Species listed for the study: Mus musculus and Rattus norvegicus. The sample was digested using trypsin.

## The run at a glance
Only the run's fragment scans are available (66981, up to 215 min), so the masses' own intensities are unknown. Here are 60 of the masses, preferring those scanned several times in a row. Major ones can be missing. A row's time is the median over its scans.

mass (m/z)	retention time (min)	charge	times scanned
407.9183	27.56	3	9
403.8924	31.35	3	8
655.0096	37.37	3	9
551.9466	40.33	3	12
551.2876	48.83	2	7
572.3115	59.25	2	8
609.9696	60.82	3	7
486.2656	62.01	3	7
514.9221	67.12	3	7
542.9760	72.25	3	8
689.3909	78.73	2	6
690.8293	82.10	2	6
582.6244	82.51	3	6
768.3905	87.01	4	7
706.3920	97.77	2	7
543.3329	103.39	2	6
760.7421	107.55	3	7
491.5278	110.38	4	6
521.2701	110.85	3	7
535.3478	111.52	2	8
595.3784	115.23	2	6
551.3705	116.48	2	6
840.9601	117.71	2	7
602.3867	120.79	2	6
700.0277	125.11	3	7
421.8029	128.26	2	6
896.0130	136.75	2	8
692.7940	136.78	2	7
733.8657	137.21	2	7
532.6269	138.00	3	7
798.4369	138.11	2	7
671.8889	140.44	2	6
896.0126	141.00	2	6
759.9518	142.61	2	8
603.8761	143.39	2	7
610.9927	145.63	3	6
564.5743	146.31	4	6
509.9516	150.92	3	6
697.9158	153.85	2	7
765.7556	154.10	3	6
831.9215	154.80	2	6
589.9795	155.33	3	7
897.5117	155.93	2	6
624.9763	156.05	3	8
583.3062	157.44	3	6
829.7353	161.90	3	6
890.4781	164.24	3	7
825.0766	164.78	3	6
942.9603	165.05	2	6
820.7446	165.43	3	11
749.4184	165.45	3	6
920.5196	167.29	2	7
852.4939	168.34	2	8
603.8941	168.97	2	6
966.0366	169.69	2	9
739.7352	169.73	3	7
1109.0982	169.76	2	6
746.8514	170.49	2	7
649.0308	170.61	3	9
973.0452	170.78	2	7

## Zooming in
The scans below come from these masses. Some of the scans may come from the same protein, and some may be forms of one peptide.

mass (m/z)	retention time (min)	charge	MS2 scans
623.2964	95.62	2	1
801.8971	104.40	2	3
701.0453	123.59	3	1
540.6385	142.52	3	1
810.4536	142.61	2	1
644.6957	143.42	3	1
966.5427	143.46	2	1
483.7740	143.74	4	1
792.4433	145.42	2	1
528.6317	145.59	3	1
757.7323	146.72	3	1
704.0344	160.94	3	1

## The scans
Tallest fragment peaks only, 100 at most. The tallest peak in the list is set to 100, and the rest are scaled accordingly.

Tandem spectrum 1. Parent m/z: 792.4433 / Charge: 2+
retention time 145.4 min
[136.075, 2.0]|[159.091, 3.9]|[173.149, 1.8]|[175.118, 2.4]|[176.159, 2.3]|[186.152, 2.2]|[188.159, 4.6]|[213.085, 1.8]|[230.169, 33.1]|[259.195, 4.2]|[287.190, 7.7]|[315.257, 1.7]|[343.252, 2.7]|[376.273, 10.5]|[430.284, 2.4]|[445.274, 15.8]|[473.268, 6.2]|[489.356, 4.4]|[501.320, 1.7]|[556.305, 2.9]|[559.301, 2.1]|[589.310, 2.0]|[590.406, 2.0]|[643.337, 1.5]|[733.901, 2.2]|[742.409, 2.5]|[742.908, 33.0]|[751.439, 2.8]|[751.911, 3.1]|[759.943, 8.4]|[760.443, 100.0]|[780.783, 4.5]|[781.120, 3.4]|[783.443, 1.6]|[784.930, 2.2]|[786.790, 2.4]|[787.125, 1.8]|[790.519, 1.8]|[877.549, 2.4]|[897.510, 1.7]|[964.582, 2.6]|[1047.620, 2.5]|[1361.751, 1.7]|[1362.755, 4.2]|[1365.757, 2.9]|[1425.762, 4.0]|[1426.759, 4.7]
Ions assigned:
y1 +K[TMT6plex]	376.273
y2 +L	489.356
y3 +T	590.406
y5 +SL	790.519
y6 +S	877.549
y7 +S	964.582
b1 +[TMT6plex]-G	287.190
b2 +W	473.268
y8-CH4SO	1047.620
b3-CH4SO	556.305
b4-CH4SO	643.337
a1	259.195
a2	445.274
precursor-CH4SO++	760.443
precursor-H2O++	783.443
immonium W	159.091
tag ion	230.169
Potential peptides:
  [TMT6plex]-GWM[Oxidation]SSSLTLK[TMT6plex]	very high
Source protein: Basal cell adhesion molecule (Bcam, Q9ESS6, Rattus norvegicus)

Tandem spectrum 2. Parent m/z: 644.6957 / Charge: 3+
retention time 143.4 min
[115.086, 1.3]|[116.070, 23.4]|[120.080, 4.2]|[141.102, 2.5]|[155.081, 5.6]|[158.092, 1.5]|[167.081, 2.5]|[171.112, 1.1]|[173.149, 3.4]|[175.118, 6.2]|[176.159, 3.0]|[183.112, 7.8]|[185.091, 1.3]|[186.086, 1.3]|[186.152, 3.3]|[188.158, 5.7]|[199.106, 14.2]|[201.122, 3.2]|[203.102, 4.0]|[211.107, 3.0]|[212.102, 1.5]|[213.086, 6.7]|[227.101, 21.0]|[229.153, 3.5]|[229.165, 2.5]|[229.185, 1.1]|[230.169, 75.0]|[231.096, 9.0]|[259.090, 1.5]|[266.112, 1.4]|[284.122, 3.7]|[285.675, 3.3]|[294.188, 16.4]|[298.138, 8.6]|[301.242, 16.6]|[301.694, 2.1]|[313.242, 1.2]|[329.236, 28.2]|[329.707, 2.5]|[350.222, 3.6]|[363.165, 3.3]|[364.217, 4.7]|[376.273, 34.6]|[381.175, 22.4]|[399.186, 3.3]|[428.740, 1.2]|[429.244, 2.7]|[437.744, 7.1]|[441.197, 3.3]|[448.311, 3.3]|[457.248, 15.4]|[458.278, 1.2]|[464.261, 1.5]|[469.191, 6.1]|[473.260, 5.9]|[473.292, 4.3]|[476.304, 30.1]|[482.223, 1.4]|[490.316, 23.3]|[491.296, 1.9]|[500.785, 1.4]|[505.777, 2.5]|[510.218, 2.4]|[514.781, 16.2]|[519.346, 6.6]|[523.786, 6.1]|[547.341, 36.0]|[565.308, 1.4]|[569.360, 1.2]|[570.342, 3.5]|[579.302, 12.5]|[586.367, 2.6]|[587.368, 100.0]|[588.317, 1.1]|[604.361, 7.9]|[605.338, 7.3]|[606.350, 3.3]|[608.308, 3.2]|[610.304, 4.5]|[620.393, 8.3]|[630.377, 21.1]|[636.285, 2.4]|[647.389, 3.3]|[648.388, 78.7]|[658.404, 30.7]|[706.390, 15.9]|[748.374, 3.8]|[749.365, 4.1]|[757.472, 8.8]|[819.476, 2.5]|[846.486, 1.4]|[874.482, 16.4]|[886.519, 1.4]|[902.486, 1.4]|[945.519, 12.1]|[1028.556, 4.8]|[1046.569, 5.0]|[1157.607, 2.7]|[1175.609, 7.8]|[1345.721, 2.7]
Ions assigned:
y1 +K[TMT6plex]	376.273
y2 +N	490.316
y3 +P	587.368
y3++	294.188
y4 +A	658.404
y4++	329.707
y5 +V	757.472
y6 +E	886.519
b1 +[TMT6plex]-V	329.236
b2 +F	476.304
b3 +A	547.341
b4 +T	648.388
b6 +PE	874.482
b7 +A	945.519
b8 +T	1046.569
b9 +E	1175.609
b11 +VA	1345.721
y2-NH3	473.292
y3-H2O	569.360
y3-NH3	570.342
y3-NH3++	285.675
b4-H2O	630.377
b8-H2O	1028.556
b9-H2O	1157.607
a1	301.242
a2	448.311
a3	519.346
a4	620.393
a6	846.486
internal VA	171.112
internal TP	199.106
internal TE-CO	203.102
internal PN	212.102
internal TE-H2O	213.086
internal PE	227.101
internal TE	231.096
internal PEA	298.138
internal ATPE	399.186
immonium F	120.080
tag ion	230.169
Potential peptides:
  [TMT6plex]-VFATPEATEVAPNK[TMT6plex]	very high
Source protein: Basal cell adhesion molecule (Bcam, Q9ESS6, Rattus norvegicus)

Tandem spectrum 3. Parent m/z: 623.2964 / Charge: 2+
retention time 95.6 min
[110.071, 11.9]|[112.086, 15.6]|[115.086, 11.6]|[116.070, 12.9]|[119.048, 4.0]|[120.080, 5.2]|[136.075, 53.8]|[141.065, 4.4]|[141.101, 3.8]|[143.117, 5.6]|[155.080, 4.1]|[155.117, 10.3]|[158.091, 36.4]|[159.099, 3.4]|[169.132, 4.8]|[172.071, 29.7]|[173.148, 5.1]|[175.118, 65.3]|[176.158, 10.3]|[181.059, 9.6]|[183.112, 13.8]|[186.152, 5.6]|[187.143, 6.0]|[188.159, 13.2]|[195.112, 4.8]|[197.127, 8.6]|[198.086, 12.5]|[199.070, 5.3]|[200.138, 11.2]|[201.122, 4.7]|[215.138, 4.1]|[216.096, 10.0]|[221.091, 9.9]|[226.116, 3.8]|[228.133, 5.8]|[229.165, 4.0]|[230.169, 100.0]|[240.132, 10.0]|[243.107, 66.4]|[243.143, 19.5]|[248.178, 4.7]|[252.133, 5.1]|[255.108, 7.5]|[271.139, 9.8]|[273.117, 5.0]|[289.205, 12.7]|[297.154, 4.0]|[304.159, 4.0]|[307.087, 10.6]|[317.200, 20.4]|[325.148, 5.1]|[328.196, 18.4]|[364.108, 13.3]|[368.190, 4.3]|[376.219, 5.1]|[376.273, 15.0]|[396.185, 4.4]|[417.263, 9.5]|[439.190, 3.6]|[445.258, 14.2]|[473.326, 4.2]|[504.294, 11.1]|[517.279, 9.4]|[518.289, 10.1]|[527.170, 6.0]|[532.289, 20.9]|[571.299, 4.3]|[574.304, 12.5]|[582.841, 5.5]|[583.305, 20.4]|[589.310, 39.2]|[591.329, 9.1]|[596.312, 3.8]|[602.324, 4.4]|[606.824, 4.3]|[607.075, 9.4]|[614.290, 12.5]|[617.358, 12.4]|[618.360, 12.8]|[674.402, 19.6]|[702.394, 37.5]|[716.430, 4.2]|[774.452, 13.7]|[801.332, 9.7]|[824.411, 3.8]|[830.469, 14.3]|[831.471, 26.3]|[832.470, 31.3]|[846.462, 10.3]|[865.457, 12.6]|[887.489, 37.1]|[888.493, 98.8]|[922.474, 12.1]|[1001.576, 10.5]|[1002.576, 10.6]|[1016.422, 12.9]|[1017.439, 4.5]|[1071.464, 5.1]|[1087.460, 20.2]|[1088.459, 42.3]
Ions assigned:
y1 +R	175.118
y7	801.332
b1 +[TMT6plex]-S	317.200
b2 +Q	445.258
b3 +S	532.289
b4 +G	589.310
b5 +I	702.394
b6 +Y	865.457
b7 +G	922.474
b8 +C[Methylthio]	1071.464
y1-NH3	158.091
y2-NH3	307.087
y3-NH3	364.108
y4-NH3	527.170
b4-H2O	571.299
a1	289.205
a2	417.263
a3	504.294
a5	674.402
precursor-H2O++	614.290
internal QSG-H2O	255.108
internal QSG	273.117
immonium R-NH3	112.086
immonium Y	136.075
tag ion	230.169
Potential peptides:
  [TMT6plex]-SQSGIYGC[Methylthio]R	very high
Source protein: Basal cell adhesion molecule (Bcam, Q9ESS6, Rattus norvegicus)

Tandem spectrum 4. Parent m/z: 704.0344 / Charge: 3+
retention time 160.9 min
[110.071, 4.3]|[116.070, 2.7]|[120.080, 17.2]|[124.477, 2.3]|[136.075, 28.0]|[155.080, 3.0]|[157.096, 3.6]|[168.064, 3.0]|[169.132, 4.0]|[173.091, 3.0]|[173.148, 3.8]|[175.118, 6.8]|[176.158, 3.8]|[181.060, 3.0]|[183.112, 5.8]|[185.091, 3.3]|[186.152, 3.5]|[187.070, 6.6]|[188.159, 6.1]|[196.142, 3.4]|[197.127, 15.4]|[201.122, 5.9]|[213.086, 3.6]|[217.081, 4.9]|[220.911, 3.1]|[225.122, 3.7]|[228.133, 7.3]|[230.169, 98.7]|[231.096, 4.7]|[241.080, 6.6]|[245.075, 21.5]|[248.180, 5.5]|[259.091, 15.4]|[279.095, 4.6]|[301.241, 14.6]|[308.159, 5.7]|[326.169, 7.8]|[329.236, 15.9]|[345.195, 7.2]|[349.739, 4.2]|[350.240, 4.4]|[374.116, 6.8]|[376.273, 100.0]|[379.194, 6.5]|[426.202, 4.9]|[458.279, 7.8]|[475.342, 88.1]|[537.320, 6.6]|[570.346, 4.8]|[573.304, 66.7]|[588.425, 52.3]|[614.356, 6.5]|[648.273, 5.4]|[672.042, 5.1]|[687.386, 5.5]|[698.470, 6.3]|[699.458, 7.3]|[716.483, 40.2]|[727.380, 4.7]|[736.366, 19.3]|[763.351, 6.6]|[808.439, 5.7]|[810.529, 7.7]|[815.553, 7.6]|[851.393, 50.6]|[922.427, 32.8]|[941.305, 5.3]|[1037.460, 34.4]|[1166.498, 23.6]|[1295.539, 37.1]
Ions assigned:
y1 +K[TMT6plex]	376.273
y2 +V	475.342
y3 +L	588.425
y4 +Q	716.483
y5 +V	815.553
y7++ +EE	537.320
b1 +[TMT6plex]-V	329.236
b2 +E	458.279
b3 +D	573.304
b4 +Y	736.366
b5 +D	851.393
b6 +A	922.427
b7 +D	1037.460
b8 +E	1166.498
b9 +E	1295.539
y4-H2O	698.470
y4-NH3	699.458
a1	301.241
internal DA	187.070
internal ED-CO	217.081
internal VQ	228.133
internal EE-CO	231.096
internal EE-H2O	241.080
internal ED	245.075
internal EE	259.091
internal DY	279.095
internal DEE	374.116
immonium Y	136.075
tag ion	230.169
Potential peptides:
  [TMT6plex]-VEDYDADEEVQLVK[TMT6plex]	very high
Source protein: Basal cell adhesion molecule (Bcam, Q9ESS6, Rattus norvegicus)

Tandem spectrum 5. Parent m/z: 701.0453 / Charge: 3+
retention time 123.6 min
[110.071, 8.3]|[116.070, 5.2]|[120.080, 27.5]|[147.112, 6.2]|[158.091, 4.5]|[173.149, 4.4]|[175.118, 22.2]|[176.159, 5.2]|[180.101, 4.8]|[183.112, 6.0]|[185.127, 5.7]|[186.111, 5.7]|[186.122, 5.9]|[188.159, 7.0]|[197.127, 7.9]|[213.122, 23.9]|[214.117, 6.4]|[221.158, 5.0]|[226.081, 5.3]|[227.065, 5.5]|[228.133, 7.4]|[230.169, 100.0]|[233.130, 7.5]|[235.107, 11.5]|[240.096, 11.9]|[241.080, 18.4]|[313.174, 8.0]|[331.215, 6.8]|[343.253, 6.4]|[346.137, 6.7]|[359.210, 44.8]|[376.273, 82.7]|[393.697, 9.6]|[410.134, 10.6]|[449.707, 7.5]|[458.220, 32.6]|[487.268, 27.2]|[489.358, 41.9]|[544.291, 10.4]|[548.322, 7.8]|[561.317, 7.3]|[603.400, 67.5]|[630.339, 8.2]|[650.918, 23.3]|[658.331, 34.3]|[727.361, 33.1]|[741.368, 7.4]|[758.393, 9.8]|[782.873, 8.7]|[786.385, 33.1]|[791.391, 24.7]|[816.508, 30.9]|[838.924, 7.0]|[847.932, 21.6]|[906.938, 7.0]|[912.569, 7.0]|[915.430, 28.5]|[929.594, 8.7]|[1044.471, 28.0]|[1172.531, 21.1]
Ions assigned:
y1 +K[TMT6plex]	376.273
y2 +L	489.358
y3 +N	603.400
y5 +NV	816.508
y6 +L	929.594
b1 +[TMT6plex]-E	359.210
b2 +Q	487.268
b3 +G	544.291
b4 +N	658.331
b5 +Q	786.385
b6 +E	915.430
b7 +E	1044.471
b8 +Q	1172.531
y6-NH3	912.569
a1	331.215
a4	630.339
a5	758.393
internal NV-CO	186.122
internal NV	214.117
internal LN	228.133
tag ion	230.169
Potential peptides:
  [TMT6plex]-EQGNQEEQLNVNLK[TMT6plex]	very high
Source protein: Basal cell adhesion molecule (Bcam, Q9ESS6, Rattus norvegicus)

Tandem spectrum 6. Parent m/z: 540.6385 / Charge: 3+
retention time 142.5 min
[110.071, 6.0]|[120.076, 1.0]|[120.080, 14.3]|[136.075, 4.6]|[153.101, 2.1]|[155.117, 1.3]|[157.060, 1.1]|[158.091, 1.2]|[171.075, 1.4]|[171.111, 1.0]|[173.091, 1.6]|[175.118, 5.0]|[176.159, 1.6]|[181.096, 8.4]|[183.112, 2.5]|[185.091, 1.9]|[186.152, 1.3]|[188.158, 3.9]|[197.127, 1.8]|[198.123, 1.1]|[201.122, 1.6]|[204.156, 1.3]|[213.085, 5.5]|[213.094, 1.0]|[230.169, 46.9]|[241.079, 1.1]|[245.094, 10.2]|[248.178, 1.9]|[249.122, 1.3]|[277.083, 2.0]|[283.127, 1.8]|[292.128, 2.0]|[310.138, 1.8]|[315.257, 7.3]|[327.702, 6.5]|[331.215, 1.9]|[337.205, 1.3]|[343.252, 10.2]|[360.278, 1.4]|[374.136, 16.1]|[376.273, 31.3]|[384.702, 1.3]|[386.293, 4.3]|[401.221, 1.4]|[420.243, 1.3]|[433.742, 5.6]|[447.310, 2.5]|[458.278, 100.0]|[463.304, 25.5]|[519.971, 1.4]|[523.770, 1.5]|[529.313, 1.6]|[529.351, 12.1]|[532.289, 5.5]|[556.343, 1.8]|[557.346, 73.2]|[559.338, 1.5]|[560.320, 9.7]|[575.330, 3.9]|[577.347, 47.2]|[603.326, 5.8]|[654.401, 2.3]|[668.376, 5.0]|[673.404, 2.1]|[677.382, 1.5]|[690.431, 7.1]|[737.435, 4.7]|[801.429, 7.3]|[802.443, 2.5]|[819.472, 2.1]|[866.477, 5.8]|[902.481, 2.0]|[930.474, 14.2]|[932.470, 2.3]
Ions assigned:
y1 +K[TMT6plex]	376.273
y2 +S	463.304
y3 +N	577.347
y4 +L	690.431
y5 +E	819.472
b1 +[TMT6plex]-L	343.252
b2 +D	458.278
b3 +V	557.346
b4 +P	654.401
b5 +M[Oxidation]	801.429
b6 +E	930.474
y3-H2O	559.338
y3-NH3	560.320
y4-NH3	673.404
y4-NH3++	337.205
y5-NH3	802.443
y7-NH3++	523.770
b5-CH4SO	737.435
b6-CH4SO	866.477
a1	315.257
a3	529.351
a6	902.481
internal VP	197.127
internal PM[Oxidation]	245.094
internal M[Oxidation]E	277.083
internal PM[Oxidation]E	374.136
tag ion	230.169
Potential peptides:
  [TMT6plex]-LDVPM[Oxidation]ELNSK[TMT6plex]	very high
Source protein: Basal cell adhesion molecule (Bcam, Q9ESS6, Rattus norvegicus)

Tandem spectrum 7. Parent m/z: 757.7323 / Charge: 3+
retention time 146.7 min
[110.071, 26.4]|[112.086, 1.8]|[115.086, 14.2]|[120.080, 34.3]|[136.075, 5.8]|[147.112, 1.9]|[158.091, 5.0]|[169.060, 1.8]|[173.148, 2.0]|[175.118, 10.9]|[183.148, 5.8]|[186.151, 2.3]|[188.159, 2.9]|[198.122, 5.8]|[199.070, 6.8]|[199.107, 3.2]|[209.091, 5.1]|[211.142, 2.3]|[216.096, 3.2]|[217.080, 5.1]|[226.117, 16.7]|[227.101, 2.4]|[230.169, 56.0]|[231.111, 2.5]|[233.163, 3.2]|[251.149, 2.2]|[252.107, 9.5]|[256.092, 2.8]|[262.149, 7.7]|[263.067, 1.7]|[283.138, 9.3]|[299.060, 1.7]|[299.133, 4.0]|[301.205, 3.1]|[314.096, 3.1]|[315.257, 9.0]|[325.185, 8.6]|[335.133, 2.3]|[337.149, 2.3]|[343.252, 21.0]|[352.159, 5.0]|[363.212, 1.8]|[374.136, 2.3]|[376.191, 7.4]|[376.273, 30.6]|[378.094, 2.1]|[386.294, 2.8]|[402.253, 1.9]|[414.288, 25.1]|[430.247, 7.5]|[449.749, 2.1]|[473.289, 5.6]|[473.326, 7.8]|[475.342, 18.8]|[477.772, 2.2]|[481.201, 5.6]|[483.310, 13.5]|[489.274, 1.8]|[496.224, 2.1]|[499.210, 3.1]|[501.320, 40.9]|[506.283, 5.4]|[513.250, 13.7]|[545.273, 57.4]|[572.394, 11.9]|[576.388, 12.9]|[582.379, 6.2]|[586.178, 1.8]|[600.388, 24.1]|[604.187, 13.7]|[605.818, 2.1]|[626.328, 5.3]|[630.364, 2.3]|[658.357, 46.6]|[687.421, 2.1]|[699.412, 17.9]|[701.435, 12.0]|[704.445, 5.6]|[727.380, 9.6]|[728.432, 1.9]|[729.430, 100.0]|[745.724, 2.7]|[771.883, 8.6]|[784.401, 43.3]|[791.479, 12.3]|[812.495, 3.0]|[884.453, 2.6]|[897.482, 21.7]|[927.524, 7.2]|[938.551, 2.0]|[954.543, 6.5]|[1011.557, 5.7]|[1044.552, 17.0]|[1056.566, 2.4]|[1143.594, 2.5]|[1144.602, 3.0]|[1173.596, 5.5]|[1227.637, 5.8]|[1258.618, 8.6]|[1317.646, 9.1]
Ions assigned:
y1 +R	175.118
y2 +S	262.149
y3 +N	376.191
y4 +H	513.250
y5 +I	626.328
y6 +T	727.380
y7 +G	784.401
y8 +L	897.482
y9 +F	1044.552
y10 +E	1173.596
y12 +GS	1317.646
y14++ +PQ	771.883
b1 +[TMT6plex]-L	343.252
b2 +A	414.288
b3 +S	501.320
b4 +V	600.388
b5 +E	729.430
b7 +PQ	954.543
b8 +G	1011.557
b10 +SE	1227.637
y1-NH3	158.091
y4-NH3	496.224
b3-H2O	483.310
b4-H2O	582.379
a1	315.257
a2	386.294
a3	473.326
a4	572.394
a5	701.435
internal PQ-CO	198.122
internal SE-H2O	199.070
internal EP-CO	199.107
internal EP-H2O	209.091
internal SE	217.080
internal PQ	226.117
internal EP	227.101
internal IH	251.149
internal HN	252.107
internal PQG	283.138
internal PQGSE	499.210
immonium H	110.071
immonium R-NH3	112.086
immonium F	120.080
tag ion	230.169
Potential peptides:
  [TMT6plex]-LASVEPQGSEFLGTIHNSR	very high
Source protein: Basal cell adhesion molecule (Bcam, Q9ESS6, Rattus norvegicus)

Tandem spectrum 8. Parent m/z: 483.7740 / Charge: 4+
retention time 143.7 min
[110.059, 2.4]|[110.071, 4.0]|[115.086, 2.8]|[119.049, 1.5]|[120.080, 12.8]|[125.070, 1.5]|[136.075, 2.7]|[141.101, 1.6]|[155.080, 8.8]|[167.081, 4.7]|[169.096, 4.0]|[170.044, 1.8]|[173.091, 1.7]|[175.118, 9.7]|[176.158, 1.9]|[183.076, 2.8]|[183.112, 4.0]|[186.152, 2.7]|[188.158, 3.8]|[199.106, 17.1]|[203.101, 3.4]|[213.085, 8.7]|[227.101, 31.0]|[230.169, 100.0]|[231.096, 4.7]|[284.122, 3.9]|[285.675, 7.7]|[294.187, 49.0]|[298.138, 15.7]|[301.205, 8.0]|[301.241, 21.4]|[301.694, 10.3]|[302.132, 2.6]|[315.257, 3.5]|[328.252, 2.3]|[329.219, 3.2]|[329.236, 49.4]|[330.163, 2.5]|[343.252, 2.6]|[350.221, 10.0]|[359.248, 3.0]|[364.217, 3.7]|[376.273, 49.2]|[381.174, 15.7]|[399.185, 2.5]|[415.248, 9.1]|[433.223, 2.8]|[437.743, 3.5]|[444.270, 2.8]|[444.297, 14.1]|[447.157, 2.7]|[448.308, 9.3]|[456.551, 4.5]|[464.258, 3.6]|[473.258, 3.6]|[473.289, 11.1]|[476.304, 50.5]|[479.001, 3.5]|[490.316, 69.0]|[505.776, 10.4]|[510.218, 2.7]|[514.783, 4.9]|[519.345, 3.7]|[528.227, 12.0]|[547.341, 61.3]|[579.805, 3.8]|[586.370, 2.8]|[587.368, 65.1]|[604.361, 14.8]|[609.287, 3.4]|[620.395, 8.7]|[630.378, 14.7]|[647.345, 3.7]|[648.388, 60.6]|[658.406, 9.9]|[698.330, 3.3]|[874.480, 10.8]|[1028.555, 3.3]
The same neutral mass as scan 2, in a different charge state and at about the same time. Shared peaks include that scan's b3, b4, b6, y1, y2, y3, y3++ and y4.
Ions assigned:
y1 +K[TMT6plex]	376.273
y2 +N	490.316
y3 +P	587.368
y3++	294.187
y4 +A	658.406
b1 +[TMT6plex]-V	329.236
b2 +F	476.304
b3 +A	547.341
b4 +T	648.388
b6 +PE	874.480
y1-NH3	359.248
y2-NH3	473.289
y3-NH3++	285.675
b4-H2O	630.378
b8-H2O	1028.555
a1	301.241
a2	448.308
a3	519.345
a4	620.395
internal AP-CO	141.101
internal AT-H2O	155.080
internal AP	169.096
internal AT	173.091
internal TP	199.106
internal TE-CO	203.101
internal TE-H2O	213.085
internal PE	227.101
internal TE	231.096
internal EAT-H2O	284.122
internal PEA	298.138
internal EAT	302.132
internal TEV	330.163
internal ATPE	399.185
internal PEATE	528.227
immonium F	120.080
tag ion	230.169
Potential peptides:
  [TMT6plex]-VFATPEATEVAPNK[TMT6plex]	very high
Source protein: Basal cell adhesion molecule (Bcam, Q9ESS6, Rattus norvegicus)

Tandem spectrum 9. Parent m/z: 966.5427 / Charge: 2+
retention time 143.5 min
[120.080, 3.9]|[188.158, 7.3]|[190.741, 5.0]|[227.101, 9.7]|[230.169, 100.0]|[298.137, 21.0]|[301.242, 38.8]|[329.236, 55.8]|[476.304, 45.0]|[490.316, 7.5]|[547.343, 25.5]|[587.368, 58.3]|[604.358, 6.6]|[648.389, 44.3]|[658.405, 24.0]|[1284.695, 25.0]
The same neutral mass as scan 8, in a different charge state and at about the same time. The peaks in common include that scan's b1, b2, b3, b4, y2, y3 and y4.
Ions assigned:
y2 +NK[TMT6plex]	490.316
y3 +P	587.368
y4 +A	658.405
y10	1284.695
b1 +[TMT6plex]-V	329.236
b2 +F	476.304
b3 +A	547.343
b4 +T	648.389
a1	301.242
internal PE	227.101
internal PEA	298.137
immonium F	120.080
tag ion	230.169
Potential peptides:
  [TMT6plex]-VFATPEATEVAPNK[TMT6plex]	very high
Source protein: Basal cell adhesion molecule (Bcam, Q9ESS6, Rattus norvegicus)

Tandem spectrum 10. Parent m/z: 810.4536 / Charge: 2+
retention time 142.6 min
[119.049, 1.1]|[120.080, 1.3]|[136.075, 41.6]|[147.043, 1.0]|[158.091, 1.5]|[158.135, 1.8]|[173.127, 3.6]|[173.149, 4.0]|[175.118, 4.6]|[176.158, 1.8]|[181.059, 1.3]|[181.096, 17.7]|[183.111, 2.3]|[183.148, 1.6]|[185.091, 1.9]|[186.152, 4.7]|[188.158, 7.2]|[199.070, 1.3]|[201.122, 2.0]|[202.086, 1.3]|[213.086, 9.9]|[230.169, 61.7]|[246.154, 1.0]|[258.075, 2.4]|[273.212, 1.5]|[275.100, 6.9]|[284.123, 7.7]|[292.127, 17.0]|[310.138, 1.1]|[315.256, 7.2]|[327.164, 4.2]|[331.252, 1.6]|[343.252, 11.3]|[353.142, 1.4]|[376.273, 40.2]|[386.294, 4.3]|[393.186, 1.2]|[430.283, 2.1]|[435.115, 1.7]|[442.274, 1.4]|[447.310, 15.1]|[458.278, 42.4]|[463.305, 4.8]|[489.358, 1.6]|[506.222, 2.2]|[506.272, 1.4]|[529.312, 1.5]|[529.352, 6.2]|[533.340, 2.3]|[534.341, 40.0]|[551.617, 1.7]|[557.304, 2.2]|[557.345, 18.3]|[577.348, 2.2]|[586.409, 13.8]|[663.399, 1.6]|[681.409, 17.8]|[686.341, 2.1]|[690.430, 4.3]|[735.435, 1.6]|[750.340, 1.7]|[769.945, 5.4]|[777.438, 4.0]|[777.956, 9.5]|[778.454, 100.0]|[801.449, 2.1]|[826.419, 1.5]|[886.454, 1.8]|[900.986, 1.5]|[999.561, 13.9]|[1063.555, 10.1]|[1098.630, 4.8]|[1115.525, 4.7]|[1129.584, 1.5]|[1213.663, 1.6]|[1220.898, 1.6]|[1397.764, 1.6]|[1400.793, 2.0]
Same neutral mass as scan 6, at another charge and at about the same time. Shared peaks include that scan's b1, b2, b3, y1, y2, y3 and y4.
Ions assigned:
y1 +K[TMT6plex]	376.273
y2 +S	463.305
y3 +N	577.348
y4 +L	690.430
y7 +PM[Oxidation]E	1063.555
b1 +[TMT6plex]-L	343.252
b2 +D	458.278
b3 +V	557.345
y7-CH4SO	999.561
y8-CH4SO	1098.630
a1	315.256
a2	430.283
a3	529.352
precursor-CH4SO++	778.454
precursor-H2O++	801.449
tag ion	230.169
Potential peptides:
  [TMT6plex]-LDVPM[Oxidation]ELNSK[TMT6plex]	very high
Source protein: Basal cell adhesion molecule (Bcam, Q9ESS6, Rattus norvegicus)

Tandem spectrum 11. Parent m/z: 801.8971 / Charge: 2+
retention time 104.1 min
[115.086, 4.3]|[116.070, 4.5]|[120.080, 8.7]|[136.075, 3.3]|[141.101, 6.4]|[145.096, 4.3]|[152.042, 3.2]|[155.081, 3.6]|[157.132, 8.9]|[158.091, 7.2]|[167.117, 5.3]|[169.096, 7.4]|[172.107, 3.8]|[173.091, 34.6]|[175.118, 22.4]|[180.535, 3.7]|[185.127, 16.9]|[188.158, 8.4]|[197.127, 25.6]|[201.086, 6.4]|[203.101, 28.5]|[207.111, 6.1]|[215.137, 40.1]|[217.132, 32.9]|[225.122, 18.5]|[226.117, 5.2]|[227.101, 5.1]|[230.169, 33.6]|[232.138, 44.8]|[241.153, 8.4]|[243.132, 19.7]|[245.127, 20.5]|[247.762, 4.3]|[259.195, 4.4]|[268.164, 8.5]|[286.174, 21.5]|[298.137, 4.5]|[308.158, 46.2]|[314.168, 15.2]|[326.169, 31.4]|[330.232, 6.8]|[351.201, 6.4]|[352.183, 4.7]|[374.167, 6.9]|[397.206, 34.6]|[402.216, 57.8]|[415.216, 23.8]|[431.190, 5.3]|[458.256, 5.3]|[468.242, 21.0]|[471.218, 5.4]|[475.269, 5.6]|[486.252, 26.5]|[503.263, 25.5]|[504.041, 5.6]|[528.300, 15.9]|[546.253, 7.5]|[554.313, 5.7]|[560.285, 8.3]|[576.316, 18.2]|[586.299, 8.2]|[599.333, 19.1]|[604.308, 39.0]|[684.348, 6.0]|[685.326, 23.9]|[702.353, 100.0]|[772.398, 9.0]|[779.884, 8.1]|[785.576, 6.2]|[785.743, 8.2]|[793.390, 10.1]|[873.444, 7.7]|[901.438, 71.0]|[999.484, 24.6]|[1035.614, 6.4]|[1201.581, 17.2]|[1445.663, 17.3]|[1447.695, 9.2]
Ions assigned:
y1 +R	175.118
y2 +G	232.138
y6	702.353
y9 +PAE	999.484
y11 +TT	1201.581
b2 +[TMT6plex]-GD	402.216
b3 +T	503.263
b4 +T	604.308
b6 +PA	772.398
b7 +E	901.438
y1-NH3	158.091
y6-H2O	684.348
y6-NH3	685.326
b4-H2O	586.299
a1	259.195
a3	475.269
a4	576.316
a7	873.444
precursor-NH3++	793.390
internal PAE	298.137
internal PFE	374.167
internal PFEG	431.190
internal EPPF	471.218
immonium F	120.080
tag ion	230.169
Potential peptides:
  [TMT6plex]-GDTTPAEPPFEGR	very high
Source protein: Basal cell adhesion molecule (Bcam, Q9ESS6, Rattus norvegicus)

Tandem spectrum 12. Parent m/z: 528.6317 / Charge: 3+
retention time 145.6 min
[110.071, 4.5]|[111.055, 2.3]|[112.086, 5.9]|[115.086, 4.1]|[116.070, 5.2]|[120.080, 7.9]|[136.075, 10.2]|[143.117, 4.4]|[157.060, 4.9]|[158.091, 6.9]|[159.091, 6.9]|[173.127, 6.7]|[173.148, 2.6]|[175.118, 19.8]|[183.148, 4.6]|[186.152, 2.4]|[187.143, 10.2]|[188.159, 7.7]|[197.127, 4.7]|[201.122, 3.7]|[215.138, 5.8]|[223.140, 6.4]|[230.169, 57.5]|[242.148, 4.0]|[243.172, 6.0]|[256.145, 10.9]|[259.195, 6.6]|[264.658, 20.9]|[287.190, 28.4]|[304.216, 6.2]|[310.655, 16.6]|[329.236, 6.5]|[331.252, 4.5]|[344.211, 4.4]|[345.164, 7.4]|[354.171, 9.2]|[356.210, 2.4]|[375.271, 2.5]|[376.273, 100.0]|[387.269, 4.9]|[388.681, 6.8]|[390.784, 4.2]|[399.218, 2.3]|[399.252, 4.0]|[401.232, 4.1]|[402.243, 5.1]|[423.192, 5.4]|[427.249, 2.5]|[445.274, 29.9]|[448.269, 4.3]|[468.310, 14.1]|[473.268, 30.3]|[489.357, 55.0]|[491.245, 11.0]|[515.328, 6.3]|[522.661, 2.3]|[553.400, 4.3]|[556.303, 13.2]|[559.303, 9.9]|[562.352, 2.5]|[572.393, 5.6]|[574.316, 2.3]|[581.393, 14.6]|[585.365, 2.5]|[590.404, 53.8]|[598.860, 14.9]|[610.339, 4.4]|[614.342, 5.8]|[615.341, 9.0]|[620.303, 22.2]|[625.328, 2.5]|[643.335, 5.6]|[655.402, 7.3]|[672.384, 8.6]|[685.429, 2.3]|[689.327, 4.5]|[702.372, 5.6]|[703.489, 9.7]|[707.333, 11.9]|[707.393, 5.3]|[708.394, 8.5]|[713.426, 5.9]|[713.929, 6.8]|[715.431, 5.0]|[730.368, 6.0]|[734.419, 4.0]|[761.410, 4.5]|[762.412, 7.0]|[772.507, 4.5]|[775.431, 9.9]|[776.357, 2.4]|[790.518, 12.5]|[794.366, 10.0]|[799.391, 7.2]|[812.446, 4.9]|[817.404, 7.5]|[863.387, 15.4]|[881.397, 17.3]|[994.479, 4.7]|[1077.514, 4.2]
Same neutral mass as scan 1, in a different charge state and at about the same time. Shared peaks include scan 1's b1, b2, y1, y2, y3 and y5.
Ions assigned:
y1 +K[TMT6plex]	376.273
y2 +L	489.357
y3 +T	590.404
y4 +L	703.489
y5 +S	790.518
b1 +[TMT6plex]-G	287.190
b2 +W	473.268
b3 +M[Oxidation]	620.303
b4 +S	707.333
b5 +S	794.366
b6 +S	881.397
b7 +L	994.479
y3-H2O	572.393
y5-H2O	772.507
b3-CH4SO	556.303
b4-CH4SO	643.335
b4-H2O	689.327
b5-CH4SO	730.368
b5-H2O	776.357
b6-CH4SO	817.404
b6-H2O	863.387
b8-H2O	1077.514
a1	259.195
a2	445.274
internal SL-CO	173.127
internal LT-CO	187.143
internal LT-H2O	197.127
internal SL	201.122
internal LT	215.138
immonium W	159.091
tag ion	230.169
Potential peptides:
  [TMT6plex]-GWM[Oxidation]SSSLTLK[TMT6plex]	very high
Source protein: Basal cell adhesion molecule (Bcam, Q9ESS6, Rattus norvegicus)

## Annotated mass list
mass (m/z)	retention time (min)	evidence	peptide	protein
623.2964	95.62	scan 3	[TMT6plex]-SQSGIYGC[Methylthio]R	Bcam
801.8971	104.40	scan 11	[TMT6plex]-GDTTPAEPPFEGR	Bcam
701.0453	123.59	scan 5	[TMT6plex]-EQGNQEEQLNVNLK[TMT6plex]	Bcam
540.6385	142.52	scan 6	[TMT6plex]-LDVPM[Oxidation]ELNSK[TMT6plex]	Bcam
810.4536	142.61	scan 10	[TMT6plex]-LDVPM[Oxidation]ELNSK[TMT6plex]	Bcam
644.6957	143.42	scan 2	[TMT6plex]-VFATPEATEVAPNK[TMT6plex]	Bcam
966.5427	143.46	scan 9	[TMT6plex]-VFATPEATEVAPNK[TMT6plex]	Bcam
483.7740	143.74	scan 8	[TMT6plex]-VFATPEATEVAPNK[TMT6plex]	Bcam
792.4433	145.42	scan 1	[TMT6plex]-GWM[Oxidation]SSSLTLK[TMT6plex]	Bcam
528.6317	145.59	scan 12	[TMT6plex]-GWM[Oxidation]SSSLTLK[TMT6plex]	Bcam
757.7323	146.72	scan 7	[TMT6plex]-LASVEPQGSEFLGTIHNSR	Bcam
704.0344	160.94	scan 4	[TMT6plex]-VEDYDADEEVQLVK[TMT6plex]	Bcam

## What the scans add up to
- Scans 1, 2, 3, 4, 5, 6, 7, 8, 9, 10, 11 and 12: 8 peptides of Basal cell adhesion molecule (Bcam, Q9ESS6, Rattus norvegicus). These scans cover residues 72-90, 137-150, 186-195, 300-313, 324-346 and 484-506 of its 624 residues.